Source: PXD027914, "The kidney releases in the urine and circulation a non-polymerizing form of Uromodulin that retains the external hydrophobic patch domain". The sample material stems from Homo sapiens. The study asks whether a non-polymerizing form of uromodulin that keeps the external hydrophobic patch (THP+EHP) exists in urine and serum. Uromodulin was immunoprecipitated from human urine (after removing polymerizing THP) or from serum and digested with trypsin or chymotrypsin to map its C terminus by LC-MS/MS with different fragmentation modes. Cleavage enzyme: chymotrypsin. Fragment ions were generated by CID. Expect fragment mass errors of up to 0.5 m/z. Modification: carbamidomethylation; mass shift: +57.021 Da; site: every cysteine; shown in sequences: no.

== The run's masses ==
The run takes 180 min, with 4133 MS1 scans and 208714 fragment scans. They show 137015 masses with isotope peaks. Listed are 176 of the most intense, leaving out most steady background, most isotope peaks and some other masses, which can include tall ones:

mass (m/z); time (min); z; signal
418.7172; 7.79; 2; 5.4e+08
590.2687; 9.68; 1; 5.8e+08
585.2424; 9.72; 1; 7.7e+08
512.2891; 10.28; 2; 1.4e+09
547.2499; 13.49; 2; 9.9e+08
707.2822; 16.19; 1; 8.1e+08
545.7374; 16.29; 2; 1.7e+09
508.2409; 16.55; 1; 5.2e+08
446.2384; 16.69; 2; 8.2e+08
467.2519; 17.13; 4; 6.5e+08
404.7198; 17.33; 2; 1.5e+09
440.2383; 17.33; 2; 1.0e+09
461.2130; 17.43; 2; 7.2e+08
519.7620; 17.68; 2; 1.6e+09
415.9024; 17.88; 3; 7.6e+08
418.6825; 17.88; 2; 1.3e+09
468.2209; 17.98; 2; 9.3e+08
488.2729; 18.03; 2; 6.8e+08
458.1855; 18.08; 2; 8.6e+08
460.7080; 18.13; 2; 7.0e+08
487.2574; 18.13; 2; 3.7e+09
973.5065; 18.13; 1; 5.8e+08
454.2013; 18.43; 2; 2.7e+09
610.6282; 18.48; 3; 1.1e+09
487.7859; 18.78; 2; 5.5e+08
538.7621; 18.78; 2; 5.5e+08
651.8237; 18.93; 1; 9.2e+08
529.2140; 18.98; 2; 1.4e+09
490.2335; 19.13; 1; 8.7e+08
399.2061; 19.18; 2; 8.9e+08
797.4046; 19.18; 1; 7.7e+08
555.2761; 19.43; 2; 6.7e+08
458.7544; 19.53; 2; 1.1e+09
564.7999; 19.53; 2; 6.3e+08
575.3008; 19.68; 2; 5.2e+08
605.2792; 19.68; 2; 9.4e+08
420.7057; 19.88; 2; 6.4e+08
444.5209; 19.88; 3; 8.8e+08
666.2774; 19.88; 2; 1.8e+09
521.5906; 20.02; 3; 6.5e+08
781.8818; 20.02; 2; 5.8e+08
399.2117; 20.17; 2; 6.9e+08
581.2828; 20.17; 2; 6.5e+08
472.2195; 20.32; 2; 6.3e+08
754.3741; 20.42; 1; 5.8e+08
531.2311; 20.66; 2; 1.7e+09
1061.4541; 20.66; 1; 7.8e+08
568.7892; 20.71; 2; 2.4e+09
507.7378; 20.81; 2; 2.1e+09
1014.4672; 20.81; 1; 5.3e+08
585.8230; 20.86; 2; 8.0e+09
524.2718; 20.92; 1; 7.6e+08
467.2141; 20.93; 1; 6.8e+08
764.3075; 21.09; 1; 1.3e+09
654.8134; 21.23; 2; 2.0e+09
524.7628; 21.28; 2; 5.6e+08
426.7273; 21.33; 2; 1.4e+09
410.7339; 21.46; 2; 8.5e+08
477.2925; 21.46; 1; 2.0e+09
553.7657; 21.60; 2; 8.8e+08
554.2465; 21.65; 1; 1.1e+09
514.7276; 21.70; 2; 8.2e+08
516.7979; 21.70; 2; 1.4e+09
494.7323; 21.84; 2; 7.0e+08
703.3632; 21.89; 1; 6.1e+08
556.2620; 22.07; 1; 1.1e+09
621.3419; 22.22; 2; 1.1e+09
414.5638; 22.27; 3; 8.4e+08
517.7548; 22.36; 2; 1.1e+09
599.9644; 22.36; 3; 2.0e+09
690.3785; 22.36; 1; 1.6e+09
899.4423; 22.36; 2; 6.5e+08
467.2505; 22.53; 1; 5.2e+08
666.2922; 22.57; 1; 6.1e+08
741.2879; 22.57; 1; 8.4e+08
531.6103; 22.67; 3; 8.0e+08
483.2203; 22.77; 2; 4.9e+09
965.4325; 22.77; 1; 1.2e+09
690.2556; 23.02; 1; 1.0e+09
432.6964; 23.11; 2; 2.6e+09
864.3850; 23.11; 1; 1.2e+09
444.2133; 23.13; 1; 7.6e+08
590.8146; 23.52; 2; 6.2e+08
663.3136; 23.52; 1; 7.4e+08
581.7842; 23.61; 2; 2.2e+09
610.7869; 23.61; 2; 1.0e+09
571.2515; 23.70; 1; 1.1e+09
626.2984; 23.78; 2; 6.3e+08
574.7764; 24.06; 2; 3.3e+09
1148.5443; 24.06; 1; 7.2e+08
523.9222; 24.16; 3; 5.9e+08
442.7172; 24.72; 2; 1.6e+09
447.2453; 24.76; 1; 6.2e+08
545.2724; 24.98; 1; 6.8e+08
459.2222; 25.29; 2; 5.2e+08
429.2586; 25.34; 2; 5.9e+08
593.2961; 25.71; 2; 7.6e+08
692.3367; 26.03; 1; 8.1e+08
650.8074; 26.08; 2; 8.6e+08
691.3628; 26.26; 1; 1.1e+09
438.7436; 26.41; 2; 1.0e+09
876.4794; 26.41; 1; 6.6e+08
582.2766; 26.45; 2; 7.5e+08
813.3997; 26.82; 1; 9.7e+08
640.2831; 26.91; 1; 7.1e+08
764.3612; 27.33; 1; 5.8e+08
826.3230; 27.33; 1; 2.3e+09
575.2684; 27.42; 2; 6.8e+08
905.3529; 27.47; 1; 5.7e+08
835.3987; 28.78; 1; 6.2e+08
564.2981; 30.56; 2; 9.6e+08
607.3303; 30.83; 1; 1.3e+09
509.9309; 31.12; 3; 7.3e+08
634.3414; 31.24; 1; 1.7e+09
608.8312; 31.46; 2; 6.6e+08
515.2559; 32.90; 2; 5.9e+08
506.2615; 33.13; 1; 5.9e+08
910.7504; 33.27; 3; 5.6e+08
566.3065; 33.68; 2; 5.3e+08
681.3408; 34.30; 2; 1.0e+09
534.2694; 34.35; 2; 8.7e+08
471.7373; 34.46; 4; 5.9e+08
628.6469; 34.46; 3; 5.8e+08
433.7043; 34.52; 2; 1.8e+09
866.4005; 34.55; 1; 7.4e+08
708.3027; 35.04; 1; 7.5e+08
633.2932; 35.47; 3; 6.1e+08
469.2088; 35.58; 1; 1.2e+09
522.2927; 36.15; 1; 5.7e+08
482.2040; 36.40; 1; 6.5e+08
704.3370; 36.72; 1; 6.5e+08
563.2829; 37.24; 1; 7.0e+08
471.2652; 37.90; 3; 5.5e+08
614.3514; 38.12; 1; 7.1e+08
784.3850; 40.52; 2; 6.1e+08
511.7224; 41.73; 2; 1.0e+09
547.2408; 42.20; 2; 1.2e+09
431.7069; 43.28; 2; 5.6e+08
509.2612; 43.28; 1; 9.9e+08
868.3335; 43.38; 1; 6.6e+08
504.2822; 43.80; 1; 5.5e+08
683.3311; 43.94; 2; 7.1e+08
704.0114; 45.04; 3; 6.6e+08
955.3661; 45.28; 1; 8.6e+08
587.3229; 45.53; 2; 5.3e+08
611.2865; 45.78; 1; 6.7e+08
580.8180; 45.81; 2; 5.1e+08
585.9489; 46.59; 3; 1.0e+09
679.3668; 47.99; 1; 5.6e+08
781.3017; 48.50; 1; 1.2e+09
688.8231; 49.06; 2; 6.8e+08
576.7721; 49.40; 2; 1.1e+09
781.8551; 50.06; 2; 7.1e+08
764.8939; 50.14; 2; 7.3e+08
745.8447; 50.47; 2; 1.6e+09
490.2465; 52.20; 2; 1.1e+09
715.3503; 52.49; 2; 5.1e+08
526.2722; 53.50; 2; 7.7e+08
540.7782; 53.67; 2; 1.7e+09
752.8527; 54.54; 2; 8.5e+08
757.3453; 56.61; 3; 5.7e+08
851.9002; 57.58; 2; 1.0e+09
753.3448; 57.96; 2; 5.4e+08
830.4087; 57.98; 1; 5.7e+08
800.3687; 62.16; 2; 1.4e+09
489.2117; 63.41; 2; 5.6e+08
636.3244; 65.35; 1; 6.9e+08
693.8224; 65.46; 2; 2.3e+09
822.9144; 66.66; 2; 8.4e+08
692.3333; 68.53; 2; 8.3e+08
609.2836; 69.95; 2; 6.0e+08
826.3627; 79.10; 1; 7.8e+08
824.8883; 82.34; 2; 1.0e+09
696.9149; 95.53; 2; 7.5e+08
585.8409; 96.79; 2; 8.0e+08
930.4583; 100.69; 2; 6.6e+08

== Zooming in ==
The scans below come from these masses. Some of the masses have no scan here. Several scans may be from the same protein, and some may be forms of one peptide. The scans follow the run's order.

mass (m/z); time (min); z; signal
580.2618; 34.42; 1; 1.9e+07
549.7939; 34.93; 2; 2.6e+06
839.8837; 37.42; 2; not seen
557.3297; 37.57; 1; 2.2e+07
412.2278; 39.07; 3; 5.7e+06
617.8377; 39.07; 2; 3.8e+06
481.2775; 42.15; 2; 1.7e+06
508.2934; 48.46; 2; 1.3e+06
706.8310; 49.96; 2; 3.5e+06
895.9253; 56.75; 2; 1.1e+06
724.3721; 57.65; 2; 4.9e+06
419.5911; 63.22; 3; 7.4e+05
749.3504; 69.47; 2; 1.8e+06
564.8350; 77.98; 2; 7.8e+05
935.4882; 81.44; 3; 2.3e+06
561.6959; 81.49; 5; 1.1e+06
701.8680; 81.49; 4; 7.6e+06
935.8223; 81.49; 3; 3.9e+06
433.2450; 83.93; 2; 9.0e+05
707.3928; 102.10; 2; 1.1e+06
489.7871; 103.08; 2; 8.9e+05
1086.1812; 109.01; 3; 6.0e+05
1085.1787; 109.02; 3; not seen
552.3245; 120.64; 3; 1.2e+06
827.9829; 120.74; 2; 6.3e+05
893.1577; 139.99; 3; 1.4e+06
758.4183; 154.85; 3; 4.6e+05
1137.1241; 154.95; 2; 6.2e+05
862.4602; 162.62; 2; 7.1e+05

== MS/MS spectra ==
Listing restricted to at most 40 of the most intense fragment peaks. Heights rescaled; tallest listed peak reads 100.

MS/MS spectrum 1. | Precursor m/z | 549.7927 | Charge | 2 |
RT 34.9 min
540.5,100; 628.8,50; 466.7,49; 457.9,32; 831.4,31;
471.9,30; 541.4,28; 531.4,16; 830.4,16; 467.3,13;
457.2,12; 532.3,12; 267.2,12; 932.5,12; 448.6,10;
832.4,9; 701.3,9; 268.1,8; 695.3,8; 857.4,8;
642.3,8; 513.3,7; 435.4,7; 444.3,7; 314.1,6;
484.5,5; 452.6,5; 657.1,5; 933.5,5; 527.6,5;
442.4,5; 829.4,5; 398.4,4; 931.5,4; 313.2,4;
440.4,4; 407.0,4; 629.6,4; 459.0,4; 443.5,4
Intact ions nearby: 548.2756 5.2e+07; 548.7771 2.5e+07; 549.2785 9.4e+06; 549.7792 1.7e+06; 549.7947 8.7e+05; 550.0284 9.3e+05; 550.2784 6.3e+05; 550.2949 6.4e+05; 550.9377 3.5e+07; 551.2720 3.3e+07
Best match: IKGVDEGPNGL 0.80; alternatively another sequence or form 0.20
Matched peaks: 540.5 (p-H2O++); 457.2 (y5); 701.3 (y7); 857.4 (y9); 642.3 (b6); 513.3 (b5); 398.4 (b4)

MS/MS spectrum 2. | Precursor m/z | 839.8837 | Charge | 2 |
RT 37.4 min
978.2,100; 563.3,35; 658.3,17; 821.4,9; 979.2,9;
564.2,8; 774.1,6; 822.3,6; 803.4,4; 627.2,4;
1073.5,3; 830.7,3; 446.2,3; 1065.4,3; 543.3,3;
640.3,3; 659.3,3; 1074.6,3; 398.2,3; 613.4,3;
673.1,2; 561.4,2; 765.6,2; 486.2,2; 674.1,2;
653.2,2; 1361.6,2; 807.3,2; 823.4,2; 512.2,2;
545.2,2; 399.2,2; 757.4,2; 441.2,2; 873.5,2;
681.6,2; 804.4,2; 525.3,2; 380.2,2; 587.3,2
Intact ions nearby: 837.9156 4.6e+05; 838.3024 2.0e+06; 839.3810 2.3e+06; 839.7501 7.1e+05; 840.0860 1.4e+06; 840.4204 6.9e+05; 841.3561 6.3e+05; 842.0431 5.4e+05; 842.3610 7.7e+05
Best match: CETTIGCKDPAQGQL selected as M+1 0.85; alternatively another sequence or form 0.15
Matched peaks: 774.1 (b14++); 1073.5 (y10); 1065.4 (b9); 1074.6 (y10 iso1); 613.4 (y6); 1361.6 (b12)

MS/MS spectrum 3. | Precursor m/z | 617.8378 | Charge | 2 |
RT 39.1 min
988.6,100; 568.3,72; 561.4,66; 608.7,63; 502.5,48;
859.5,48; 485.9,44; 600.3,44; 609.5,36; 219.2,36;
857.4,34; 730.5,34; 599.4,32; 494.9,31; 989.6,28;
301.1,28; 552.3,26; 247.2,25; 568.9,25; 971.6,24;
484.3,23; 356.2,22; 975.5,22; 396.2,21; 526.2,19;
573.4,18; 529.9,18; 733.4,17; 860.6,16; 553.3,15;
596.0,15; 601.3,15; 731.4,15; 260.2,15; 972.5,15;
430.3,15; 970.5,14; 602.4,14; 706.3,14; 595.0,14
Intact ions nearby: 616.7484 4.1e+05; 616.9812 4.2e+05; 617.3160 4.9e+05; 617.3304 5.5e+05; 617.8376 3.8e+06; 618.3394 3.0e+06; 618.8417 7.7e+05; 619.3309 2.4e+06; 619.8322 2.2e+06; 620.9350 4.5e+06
Best match: VFEEDIGGKKL 0.99
Matched peaks: 988.6 (y9); 568.3 (y10++); 608.7 (p-H2O++); 502.5 (y5); 859.5 (y8); 219.2 (a2); 730.5 (y7); 494.9 (y9++); 989.6 (y9 iso1); 552.3 (b10++); 247.2 (b2); 971.6 (y9-NH3); 484.3 (y5-H2O); 975.5 (b9); 733.4 (b6); 860.6 (y8 iso1); 731.4 (y7 iso1); 260.2 (y2); 972.5 (y9-NH3 iso1); 430.3 (y8++)

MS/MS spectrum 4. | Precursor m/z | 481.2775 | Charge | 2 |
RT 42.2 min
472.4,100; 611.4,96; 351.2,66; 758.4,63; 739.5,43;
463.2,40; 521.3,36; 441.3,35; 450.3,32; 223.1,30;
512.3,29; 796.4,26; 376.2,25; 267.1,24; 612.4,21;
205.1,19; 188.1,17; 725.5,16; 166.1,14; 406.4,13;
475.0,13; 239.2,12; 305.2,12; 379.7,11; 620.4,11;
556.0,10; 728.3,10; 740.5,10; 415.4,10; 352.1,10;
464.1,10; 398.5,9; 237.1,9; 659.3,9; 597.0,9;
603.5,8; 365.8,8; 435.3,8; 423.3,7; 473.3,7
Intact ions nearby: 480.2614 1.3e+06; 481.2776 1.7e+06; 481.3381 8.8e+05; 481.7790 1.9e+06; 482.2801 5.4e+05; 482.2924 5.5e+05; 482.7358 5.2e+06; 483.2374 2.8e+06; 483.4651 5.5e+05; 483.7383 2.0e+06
Best match: KNVVAVGAGF 0.99
Matched peaks: 472.4 (p-H2O++); 611.4 (b6); 351.2 (y4); 739.5 (b8); 521.3 (y6); 441.3 (b4); 450.3 (y5); 223.1 (y2); 512.3 (b5); 796.4 (b9); 612.4 (b6 iso1); 205.1 (y2-H2O); 166.1 (y1); 620.4 (y7); 740.5 (b8 iso1); 352.1 (y4 iso1); 423.3 (b4-H2O)

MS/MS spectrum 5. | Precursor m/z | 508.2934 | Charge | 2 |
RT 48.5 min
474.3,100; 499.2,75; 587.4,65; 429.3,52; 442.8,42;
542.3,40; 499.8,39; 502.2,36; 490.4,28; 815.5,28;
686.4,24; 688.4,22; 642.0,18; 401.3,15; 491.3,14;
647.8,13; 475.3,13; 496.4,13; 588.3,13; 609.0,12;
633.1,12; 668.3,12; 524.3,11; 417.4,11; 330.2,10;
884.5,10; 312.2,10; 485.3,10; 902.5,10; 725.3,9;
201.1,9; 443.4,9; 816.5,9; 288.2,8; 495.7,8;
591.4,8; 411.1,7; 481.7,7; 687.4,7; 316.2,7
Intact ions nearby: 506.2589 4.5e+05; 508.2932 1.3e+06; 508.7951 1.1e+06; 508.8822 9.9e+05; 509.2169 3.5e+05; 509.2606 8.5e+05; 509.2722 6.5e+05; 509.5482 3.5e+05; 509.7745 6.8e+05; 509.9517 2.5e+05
Best match: ISEVIGERL 0.99
Matched peaks: 474.3 (y4); 499.2 (p-H2O++); 587.4 (y5); 429.3 (b4); 442.8 (b8++ or y8-H2O++); 542.3 (b5); 815.5 (y7); 686.4 (y6); 401.3 (a4); 475.3 (y4 iso1); 588.3 (y5 iso1); 524.3 (b5-H2O); 417.4 (y3); 330.2 (b3); 884.5 (b8); 312.2 (b3-H2O); 902.5 (y8); 201.1 (b2); 816.5 (y7 iso1); 288.2 (y2); 687.4 (y6 iso1)

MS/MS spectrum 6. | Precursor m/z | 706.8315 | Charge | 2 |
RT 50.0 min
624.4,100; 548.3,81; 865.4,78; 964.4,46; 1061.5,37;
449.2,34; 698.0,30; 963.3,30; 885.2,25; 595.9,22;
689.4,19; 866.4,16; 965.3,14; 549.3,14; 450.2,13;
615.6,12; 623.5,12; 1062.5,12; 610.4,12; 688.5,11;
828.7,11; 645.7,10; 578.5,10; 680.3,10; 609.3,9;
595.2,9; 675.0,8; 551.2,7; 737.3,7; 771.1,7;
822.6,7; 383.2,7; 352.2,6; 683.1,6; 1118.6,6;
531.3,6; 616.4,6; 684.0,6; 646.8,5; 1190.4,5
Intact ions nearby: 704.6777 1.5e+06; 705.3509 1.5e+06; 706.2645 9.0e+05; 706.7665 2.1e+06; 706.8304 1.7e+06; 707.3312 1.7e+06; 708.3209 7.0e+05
Best match: KVCYEGQPVGEF 0.99
Matched peaks: 624.4 (b11++); 548.3 (y5); 865.4 (b7); 1061.5 (b9); 698.0 (p-H2O++); 866.4 (b7 iso1); 549.3 (y5 iso1); 1062.5 (b9 iso1); 680.3 (b5); 551.2 (b4); 737.3 (b6); 352.2 (y3); 1118.6 (b10)

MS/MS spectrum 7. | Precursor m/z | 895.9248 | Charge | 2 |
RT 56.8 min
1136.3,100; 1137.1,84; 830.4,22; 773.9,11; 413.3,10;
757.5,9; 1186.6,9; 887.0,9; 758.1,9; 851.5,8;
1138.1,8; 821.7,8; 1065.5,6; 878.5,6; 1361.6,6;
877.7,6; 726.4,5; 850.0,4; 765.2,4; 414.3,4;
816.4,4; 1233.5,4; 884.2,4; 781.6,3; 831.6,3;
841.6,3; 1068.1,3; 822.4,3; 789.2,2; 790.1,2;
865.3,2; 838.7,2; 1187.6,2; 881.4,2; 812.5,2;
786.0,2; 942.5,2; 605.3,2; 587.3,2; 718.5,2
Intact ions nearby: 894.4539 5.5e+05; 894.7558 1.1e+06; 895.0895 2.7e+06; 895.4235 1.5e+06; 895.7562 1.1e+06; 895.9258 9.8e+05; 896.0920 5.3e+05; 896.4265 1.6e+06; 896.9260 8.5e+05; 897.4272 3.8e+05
Best match: CETTIGCKDPAQGQLL 0.99
Matched peaks: 830.4 (b15++); 773.9 (b14++); 413.3 (y4-NH3); 1186.6 (y11); 887.0 (p-H2O++); 1065.5 (b9); 1361.6 (b12); 726.4 (y7); 414.3 (y4-NH3 iso1); 1233.5 (b11); 1187.6 (y11 iso1); 605.3 (b5); 587.3 (b5-H2O)

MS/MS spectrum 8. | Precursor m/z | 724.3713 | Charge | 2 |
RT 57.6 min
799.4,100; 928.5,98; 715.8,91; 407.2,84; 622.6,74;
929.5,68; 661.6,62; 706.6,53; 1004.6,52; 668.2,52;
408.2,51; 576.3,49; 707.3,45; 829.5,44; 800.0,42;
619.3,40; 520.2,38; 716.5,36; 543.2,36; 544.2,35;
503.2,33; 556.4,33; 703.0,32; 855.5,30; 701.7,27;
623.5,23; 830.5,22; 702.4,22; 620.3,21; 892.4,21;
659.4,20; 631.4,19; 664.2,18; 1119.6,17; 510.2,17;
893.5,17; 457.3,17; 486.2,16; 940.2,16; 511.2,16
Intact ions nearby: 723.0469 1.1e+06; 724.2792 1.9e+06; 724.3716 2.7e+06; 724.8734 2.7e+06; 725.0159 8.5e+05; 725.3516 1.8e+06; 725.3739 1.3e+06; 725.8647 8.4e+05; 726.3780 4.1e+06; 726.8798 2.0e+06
Best match: [+42.0106]-ASKKVCIVGSGNW 0.99
Matched peaks: 928.5 (b8); 929.5 (b8 iso1); 829.5 (b7); 619.3 (y6); 520.2 (y5); 556.4 (b5); 830.5 (b7 iso1); 620.3 (y6 iso1); 892.4 (y8); 1119.6 (y10); 457.3 (b4)

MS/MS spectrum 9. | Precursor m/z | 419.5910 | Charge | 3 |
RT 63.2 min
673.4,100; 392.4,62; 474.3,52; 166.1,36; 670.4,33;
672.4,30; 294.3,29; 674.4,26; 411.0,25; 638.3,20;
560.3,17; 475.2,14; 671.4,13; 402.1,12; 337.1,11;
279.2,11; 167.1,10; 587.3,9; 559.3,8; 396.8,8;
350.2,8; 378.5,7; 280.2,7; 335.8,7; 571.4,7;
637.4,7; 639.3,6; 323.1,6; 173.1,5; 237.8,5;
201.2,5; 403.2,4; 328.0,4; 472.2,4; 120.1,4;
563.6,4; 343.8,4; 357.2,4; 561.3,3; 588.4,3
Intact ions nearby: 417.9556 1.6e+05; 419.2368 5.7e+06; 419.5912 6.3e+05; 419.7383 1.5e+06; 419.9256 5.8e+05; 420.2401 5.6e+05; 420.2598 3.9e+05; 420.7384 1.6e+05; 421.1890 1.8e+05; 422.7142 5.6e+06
Compared with scan 5, the neutral mass is about 241.18 Da heavier. The peaks in common include scan 5's y4 and y5. Moved by the same mass: scan 5's b3 to 571.4 (b5 here), b4 to 670.4 (b6 here).
Best match: KLISEVIGERL 0.85; alternatively another sequence or form 0.15
Matched peaks: 392.4 (b7++); 474.3 (y4); 670.4 (b6); 294.3 (y5++); 475.2 (y4 iso1); 671.4 (b6 iso1); 587.3 (y5); 335.8 (b6++); 571.4 (b5); 237.8 (y4++); 563.6 (b10++); 343.8 (y6++); 588.4 (y5 iso1)

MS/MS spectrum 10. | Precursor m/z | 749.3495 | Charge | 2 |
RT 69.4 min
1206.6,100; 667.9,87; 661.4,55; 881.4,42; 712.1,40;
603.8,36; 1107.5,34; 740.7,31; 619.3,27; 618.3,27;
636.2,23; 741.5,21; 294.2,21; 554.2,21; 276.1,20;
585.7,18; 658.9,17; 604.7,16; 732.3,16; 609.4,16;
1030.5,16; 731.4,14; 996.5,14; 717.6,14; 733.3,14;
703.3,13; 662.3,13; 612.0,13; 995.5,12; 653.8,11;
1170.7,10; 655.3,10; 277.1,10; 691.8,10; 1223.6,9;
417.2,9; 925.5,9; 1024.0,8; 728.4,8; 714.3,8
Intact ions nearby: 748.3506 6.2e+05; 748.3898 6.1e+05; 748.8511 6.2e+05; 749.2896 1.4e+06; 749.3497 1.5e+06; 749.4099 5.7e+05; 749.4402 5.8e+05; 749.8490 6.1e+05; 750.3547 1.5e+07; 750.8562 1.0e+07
Best match: M[+15.9949]GANIASEVADEKF 0.90
Matched peaks: 661.4 (b7); 740.7 (p-H2O++); 294.2 (y2); 276.1 (b3); 609.4 (y5); 662.3 (b7 iso1); 612.0 (y11++); 995.5 (y9)

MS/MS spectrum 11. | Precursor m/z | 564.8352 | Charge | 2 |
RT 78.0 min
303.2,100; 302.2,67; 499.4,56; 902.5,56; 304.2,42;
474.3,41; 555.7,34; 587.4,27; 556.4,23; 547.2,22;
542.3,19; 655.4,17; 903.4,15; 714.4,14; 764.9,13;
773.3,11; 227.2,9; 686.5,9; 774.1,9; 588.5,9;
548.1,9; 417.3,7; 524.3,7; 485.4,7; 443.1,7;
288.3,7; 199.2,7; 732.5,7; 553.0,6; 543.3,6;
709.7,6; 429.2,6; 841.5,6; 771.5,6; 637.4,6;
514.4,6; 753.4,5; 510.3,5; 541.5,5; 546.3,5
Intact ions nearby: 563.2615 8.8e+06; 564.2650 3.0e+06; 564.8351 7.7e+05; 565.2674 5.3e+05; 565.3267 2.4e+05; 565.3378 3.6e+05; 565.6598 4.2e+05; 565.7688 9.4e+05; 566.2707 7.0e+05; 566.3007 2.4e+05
Compared with scan 5, this peptide measures about 113.08 Da heavier. Recurring here: scan 5's y2, y3, y4, y5, y6 and y8. Shifted by that mass: that scan's b4 to 542.3 (b5 here), b5 to 655.4 (b6 here).
Best match: LISEVIGERL 0.99
Matched peaks: 499.4 (b9++ or y9-H2O++); 902.5 (y8); 474.3 (y4); 555.7 (p-H2O++); 587.4 (y5); 542.3 (b5); 655.4 (b6); 903.4 (y8 iso1); 227.2 (b2); 686.5 (y6); 588.5 (y5 iso1); 417.3 (y3); 524.3 (b5-H2O); 288.3 (y2); 199.2 (a2); 543.3 (b5 iso1); 841.5 (b8); 637.4 (b6-H2O); 514.4 (a5)

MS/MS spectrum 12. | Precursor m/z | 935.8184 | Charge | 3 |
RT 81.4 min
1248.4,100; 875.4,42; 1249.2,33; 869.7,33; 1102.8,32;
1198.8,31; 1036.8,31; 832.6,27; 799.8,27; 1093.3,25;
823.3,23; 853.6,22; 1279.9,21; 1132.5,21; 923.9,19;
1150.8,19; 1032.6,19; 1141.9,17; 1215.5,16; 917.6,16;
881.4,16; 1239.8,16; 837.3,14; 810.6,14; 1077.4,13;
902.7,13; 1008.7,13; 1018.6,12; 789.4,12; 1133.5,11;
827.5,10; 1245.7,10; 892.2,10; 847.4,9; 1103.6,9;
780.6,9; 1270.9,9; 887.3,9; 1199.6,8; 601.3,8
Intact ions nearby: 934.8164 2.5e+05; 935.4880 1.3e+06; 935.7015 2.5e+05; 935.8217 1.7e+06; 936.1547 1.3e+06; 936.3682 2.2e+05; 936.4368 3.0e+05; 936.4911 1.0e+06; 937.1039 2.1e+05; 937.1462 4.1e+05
Best match: VFEEDIGGKKLTEIIN[+0.9840]TQHENVKY 0.50; alternatively VFEEDIGGKKLTEIINTQHENVKY selected as M+1 0.25; alternatively another sequence or form 0.25
The 1 Da shift has two readings: isotope or deamidation.
Matched peaks, taking the likeliest candidate: 1248.4 (b22++); 875.4 (b23+++); 1198.8 (b21++ or b11-H2O); 1036.8 (y18++); 917.6 (y7); 1239.8 (b22-H2O++); 837.3 (b15++); 1008.7 (y17++); 1018.6 (y8); 789.4 (y6); 847.4 (b8); 780.6 (b14++)

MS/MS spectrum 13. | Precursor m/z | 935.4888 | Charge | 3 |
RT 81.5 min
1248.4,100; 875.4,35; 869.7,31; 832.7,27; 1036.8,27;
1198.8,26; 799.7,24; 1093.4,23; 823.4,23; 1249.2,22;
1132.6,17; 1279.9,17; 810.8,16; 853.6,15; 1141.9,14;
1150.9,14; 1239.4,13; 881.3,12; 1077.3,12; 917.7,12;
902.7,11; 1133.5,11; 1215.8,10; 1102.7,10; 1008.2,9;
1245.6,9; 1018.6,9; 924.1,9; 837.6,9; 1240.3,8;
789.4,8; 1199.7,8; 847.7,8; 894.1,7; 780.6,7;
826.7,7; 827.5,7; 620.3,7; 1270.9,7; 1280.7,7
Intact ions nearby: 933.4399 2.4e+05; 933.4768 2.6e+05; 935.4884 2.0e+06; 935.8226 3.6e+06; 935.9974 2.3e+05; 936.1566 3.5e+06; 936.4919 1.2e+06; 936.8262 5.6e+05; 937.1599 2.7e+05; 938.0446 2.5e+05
Best match: VFEEDIGGKKLTEIINTQHENVKY 0.99
Matched peaks: 1248.4 (b22++); 875.4 (b23+++); 832.7 (b22+++); 1036.8 (y18++); 1198.8 (b21++ or b11-H2O); 799.7 (b21+++); 1093.4 (y19++); 1132.6 (y9); 1279.9 (y22++); 810.8 (y21+++); 853.6 (y22+++); 1141.9 (b20++ or y20-H2O++); 1150.9 (y20++); 1077.3 (b19++); 902.7 (y23+++); 1133.5 (y9 iso1); 1008.2 (y17++); 1245.6 (y10); 1018.6 (y8); 789.4 (y6); 894.1 (b16++); 780.6 (b14++); 620.3 (b5); 1270.9 (y22-H2O++)

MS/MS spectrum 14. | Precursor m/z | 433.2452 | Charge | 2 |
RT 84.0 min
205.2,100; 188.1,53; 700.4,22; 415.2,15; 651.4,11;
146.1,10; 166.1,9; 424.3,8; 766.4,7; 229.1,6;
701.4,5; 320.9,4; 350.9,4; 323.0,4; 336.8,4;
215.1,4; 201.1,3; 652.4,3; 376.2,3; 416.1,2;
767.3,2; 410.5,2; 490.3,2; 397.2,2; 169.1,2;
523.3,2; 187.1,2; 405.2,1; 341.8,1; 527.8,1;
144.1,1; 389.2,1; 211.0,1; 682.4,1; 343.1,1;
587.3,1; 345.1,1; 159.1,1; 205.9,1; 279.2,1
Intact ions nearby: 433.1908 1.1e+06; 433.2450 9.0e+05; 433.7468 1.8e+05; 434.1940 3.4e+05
Best match: VDKFPLF 0.99
Matched peaks: 700.4 (b6); 651.4 (y5); 166.1 (y1); 424.3 (p-H2O++); 766.4 (y6); 701.4 (b6 iso1); 350.9 (b6++); 215.1 (b2); 652.4 (y5 iso1); 376.2 (y3); 767.3 (y6 iso1); 490.3 (b4); 587.3 (b5)

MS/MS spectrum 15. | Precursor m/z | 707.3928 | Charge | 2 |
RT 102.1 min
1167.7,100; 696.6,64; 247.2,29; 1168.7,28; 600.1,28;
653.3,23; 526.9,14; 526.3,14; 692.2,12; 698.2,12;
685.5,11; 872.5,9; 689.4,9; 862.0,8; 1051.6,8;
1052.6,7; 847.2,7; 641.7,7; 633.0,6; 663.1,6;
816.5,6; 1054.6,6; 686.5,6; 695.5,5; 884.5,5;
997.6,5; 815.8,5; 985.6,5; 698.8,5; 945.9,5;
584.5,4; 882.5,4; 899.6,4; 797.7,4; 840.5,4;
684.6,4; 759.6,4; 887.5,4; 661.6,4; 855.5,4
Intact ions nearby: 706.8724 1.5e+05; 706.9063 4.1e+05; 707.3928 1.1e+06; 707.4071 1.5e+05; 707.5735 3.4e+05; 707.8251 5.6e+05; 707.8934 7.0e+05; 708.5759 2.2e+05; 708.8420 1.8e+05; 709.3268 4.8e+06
Compared with scan 5, the neutral mass is about 398.20 Da heavier. The peaks in common include that scan's b8. Moved by the same mass: scan 5's y4 to 872.5 (y8 here), y5 to 985.6 (y9 here).
Best match: ISEVIGERLGIPM 0.99
Matched peaks: 1167.7 (b11); 247.2 (y2); 1168.7 (b11 iso1); 698.2 (p-H2O++); 872.5 (y8); 1054.6 (b10); 884.5 (b8); 997.6 (b9); 985.6 (y9); 855.5 (y8-NH3)

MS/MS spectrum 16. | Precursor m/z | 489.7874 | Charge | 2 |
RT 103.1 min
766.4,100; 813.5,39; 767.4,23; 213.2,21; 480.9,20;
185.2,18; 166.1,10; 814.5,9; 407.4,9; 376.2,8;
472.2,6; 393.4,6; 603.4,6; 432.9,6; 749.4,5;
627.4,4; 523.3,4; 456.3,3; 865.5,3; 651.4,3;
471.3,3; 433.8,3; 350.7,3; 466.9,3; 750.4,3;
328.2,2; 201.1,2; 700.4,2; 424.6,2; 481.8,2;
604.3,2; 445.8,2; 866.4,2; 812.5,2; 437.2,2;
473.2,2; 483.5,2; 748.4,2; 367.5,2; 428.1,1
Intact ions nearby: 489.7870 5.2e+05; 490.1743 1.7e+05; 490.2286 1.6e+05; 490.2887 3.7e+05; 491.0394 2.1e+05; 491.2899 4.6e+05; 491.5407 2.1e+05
Against scan 14, this peptide measures about 113.08 Da heavier. Shared peaks include scan 14's y1, y3, y5 and y6. Moved by the same mass, divided by the ion's charge: scan 14's b2 to 328.2 (b3 here), b4 to 603.4 (b5 here), b5 to 700.4 (b6 here), b6 to 813.5 (b7 here), b6++ to 407.4 (b7++ here).
Best match: LVDKFPLF 0.99
Matched peaks: 766.4 (y6); 813.5 (b7); 767.4 (y6 iso1); 213.2 (b2); 480.9 (p-H2O++); 185.2 (a2); 166.1 (y1); 814.5 (b7 iso1); 407.4 (b7++); 376.2 (y3); 603.4 (b5); 749.4 (y6-NH3); 523.3 (y4); 456.3 (b4); 865.5 (y7); 651.4 (y5); 350.7 (b6++); 750.4 (y6-NH3 iso1); 328.2 (b3); 700.4 (b6); 604.3 (b5 iso1); 866.4 (y7 iso1); 748.4 (y6-H2O)

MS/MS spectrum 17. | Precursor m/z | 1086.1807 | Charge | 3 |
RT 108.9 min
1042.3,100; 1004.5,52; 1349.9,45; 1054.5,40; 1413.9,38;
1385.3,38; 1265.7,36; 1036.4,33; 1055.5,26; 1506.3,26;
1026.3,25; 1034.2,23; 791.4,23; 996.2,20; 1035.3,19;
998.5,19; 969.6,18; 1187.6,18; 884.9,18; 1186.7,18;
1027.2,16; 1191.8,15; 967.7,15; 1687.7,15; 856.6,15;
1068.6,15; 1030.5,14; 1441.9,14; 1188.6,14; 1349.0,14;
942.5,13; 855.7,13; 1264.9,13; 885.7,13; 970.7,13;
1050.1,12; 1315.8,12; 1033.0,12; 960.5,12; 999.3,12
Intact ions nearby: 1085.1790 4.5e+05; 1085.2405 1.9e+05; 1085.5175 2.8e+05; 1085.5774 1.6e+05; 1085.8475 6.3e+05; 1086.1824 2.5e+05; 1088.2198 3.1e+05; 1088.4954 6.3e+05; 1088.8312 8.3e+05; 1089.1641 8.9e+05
Best match: MGANIASEVADEKFCETTIGCKDPAQGQLL selected as M+3 0.60; alternatively another sequence or form 0.40
Matched peaks: 969.6 (y9 or y17++); 1186.7 (y11); 1349.0 (y24++ or b25++); 1264.9 (b23++)

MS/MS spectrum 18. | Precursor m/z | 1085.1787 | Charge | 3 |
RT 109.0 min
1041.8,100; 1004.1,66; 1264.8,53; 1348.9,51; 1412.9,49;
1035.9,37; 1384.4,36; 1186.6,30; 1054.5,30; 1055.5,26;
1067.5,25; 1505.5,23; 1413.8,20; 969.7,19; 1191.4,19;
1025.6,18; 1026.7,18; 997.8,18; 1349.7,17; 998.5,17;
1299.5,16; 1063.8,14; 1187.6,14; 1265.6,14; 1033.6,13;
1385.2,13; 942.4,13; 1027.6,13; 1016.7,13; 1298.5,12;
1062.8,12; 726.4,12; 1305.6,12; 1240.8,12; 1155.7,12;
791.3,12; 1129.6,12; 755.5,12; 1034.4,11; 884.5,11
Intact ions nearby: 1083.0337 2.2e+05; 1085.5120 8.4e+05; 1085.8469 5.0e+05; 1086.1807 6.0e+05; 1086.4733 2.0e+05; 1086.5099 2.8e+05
Relative to scan 7, the neutral mass is about 1462.68 Da heavier. Recurring here: scan 7's y7 and y11. Moved by the same mass, divided by the ion's charge: that scan's b14++ to 1505.5 (b28++ here).
Best match: MGANIASEVADEKFCETTIGCKDPAQGQLL 0.90
Matched peaks: 1041.8 (y29+++ or b29+++); 1004.1 (b28+++); 1264.8 (b23++); 1348.9 (y24++ or b25++); 1412.9 (b26++); 1384.4 (y25++); 1186.6 (y11); 1505.5 (b28++); 969.7 (y9 or y17++); 1191.4 (y21++); 1299.5 (y12 or b13-NH3); 1187.6 (y11 iso1); 1033.6 (y18++); 942.4 (b26+++); 726.4 (y7); 1305.6 (y23++); 1240.8 (y22++); 1155.7 (y20++); 1129.6 (y10)

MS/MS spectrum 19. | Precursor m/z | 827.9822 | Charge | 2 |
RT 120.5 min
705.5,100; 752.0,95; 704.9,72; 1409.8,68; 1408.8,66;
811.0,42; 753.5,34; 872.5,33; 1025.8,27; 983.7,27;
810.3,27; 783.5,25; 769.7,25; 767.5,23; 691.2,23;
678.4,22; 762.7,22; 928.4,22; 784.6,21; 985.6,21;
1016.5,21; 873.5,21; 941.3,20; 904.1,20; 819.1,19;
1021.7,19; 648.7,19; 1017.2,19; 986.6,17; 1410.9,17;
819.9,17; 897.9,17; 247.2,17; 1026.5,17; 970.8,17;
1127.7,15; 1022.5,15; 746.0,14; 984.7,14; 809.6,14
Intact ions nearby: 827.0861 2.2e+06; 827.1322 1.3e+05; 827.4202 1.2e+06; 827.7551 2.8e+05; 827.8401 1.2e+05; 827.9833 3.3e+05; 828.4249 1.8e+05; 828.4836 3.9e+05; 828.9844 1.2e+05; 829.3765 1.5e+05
Against scan 15, the neutral mass is about 241.18 Da heavier. Shared peaks include that scan's y2, y8 and y9. Shifted by that mass: that scan's b11 to 1408.8 (b13 here).
Best match: KLISEVIGERLGIPM 0.90
Matched peaks: 704.9 (b13++); 1409.8 (b13 iso1); 1408.8 (b13); 753.5 (b14++); 872.5 (y8); 783.5 (b7); 985.6 (y9); 873.5 (y8 iso1); 819.1 (p-H2O++); 648.7 (b12++); 247.2 (y2)

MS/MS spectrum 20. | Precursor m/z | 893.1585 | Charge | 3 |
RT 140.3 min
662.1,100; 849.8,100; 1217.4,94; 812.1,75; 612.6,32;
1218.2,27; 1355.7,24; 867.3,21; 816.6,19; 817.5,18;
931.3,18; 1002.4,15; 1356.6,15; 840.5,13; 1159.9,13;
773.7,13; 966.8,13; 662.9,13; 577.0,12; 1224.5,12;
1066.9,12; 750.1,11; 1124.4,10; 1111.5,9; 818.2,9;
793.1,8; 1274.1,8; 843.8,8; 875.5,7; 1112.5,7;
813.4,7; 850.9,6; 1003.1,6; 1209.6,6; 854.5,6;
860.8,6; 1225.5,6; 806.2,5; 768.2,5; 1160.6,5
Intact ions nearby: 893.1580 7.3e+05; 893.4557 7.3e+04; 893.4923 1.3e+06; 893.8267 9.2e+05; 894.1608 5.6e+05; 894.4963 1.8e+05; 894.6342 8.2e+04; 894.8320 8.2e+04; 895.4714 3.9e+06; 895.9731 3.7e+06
Best match: LPGHKLPPNVVAVPDVVQAAEDADIL 0.99
Matched peaks: 662.1 (b13++); 849.8 (b25+++); 1217.4 (b24++); 812.1 (b24+++); 612.6 (b12++); 1355.7 (y13); 867.3 (b17++); 931.3 (b18++); 1002.4 (b20++); 1356.6 (y13 iso1); 840.5 (b8); 1159.9 (b23++); 773.7 (b23+++); 966.8 (b19++); 577.0 (b11++); 1066.9 (b21++); 750.1 (b22+++); 1124.4 (b22++); 768.2 (b15++)

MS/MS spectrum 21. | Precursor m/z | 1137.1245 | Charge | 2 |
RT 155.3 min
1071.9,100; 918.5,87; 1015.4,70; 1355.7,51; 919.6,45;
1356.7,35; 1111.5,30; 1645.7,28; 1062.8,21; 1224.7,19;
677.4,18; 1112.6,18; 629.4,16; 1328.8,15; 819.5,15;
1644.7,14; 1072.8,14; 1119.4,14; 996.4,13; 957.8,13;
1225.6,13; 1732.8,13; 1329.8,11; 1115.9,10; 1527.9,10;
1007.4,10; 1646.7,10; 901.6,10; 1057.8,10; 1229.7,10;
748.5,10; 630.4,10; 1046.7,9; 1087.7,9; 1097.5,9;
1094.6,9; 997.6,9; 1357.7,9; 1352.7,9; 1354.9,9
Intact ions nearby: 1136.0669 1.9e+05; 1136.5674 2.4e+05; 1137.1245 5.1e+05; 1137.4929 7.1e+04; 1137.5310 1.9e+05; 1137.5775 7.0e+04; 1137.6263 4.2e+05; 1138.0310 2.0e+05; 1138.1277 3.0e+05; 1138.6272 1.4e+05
Best match: KLPPNVVAVPDVVQAAEDADIL 0.90
Matched peaks: 1071.9 (b21++); 918.5 (b9); 1015.4 (b20++ or b10); 1355.7 (y13); 919.6 (b9 iso1); 1356.7 (y13 iso1); 1328.8 (b13); 819.5 (b8); 1329.8 (b13 iso1); 1527.9 (b15); 901.6 (b9-NH3); 1229.7 (b12); 748.5 (b7)

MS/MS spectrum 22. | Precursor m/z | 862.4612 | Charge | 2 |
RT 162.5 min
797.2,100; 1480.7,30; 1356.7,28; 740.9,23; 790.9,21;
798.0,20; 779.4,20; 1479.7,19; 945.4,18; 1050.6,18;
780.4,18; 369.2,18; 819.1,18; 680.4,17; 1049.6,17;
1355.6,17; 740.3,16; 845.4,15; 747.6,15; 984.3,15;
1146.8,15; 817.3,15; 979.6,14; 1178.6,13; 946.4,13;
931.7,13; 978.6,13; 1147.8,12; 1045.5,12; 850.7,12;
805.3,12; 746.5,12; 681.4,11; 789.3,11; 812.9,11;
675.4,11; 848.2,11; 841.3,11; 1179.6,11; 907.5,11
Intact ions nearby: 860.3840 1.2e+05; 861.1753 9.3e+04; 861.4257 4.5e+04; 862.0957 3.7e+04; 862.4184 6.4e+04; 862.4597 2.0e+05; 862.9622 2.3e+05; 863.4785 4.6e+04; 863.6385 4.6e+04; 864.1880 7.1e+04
Compared with scan 21, this peptide measures about 549.33 Da lighter. Recurring here: scan 21's y13. Moved by the same mass: that scan's b9 to 369.2 (b4 here), b12 to 680.4 (b7 here), b13 to 779.4 (b8 here), b15 to 978.6 (b10 here).
Best match: VVAVPDVVQAAEDADIL 0.99
Matched peaks: 779.4 (b8); 1479.7 (b15); 945.4 (y9); 369.2 (b4); 680.4 (b7); 1049.6 (b11); 1355.6 (y13); 817.3 (y8); 1178.6 (b12); 946.4 (y9 iso1); 978.6 (b10); 746.5 (y7); 675.4 (y6); 1179.6 (b12 iso1); 907.5 (b9)

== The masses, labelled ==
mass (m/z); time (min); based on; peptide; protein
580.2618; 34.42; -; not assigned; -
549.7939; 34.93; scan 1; IKGVDEGPNGL (uncertain); GPD1, if the peptide is right
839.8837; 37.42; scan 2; CETTIGCKDPAQGQL selected as M+1; GPD1
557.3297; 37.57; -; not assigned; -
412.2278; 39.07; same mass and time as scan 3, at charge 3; VFEEDIGGKKL; GPD1
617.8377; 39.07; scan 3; VFEEDIGGKKL; GPD1
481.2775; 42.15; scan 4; KNVVAVGAGF; GPD1
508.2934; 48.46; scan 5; ISEVIGERL; GPD1
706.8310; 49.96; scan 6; KVCYEGQPVGEF; GPD1
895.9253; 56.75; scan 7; CETTIGCKDPAQGQLL; GPD1
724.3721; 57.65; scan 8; [+42.0106]-ASKKVCIVGSGNW; GPD1
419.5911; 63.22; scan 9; KLISEVIGERL; GPD1
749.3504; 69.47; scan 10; M[+15.9949]GANIASEVADEKF; GPD1
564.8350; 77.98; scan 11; LISEVIGERL; GPD1
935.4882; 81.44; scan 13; VFEEDIGGKKLTEIINTQHENVKY; GPD1
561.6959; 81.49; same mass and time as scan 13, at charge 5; VFEEDIGGKKLTEIINTQHENVKY; GPD1
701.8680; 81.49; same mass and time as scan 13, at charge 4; VFEEDIGGKKLTEIINTQHENVKY; GPD1
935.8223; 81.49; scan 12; VFEEDIGGKKLTEIIN[+0.9840]TQHENVKY (uncertain); GPD1, if the peptide is right
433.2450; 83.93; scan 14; VDKFPLF; GPD1
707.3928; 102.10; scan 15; ISEVIGERLGIPM; GPD1
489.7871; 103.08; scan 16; LVDKFPLF; GPD1
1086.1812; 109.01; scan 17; MGANIASEVADEKFCETTIGCKDPAQGQLL selected as M+3 (uncertain); GPD1, if the peptide is right
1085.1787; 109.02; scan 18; MGANIASEVADEKFCETTIGCKDPAQGQLL; GPD1
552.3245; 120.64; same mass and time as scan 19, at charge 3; KLISEVIGERLGIPM; GPD1
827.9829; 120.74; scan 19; KLISEVIGERLGIPM; GPD1
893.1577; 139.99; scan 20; LPGHKLPPNVVAVPDVVQAAEDADIL; GPD1
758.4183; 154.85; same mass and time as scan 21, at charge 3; KLPPNVVAVPDVVQAAEDADIL; GPD1
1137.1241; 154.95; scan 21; KLPPNVVAVPDVVQAAEDADIL; GPD1
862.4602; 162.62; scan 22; VVAVPDVVQAAEDADIL; GPD1

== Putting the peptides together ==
- Scans 2, 3, 4, 5, 6, 7, 8, 9, 10, 11, 13, 14, 15, 16, 18, 19, 20, 21 and 22: 19 peptides of Glycerol-3-phosphate dehydrogenase [NAD(+)], cytoplasmic (GPD1, P21695). These scans cover residues 2-14, 40-89, 130-144, 148-177, 204-213, 315-322 and 327-338 of its 349 residues. Scans 1, 12 and 17 may belong here too.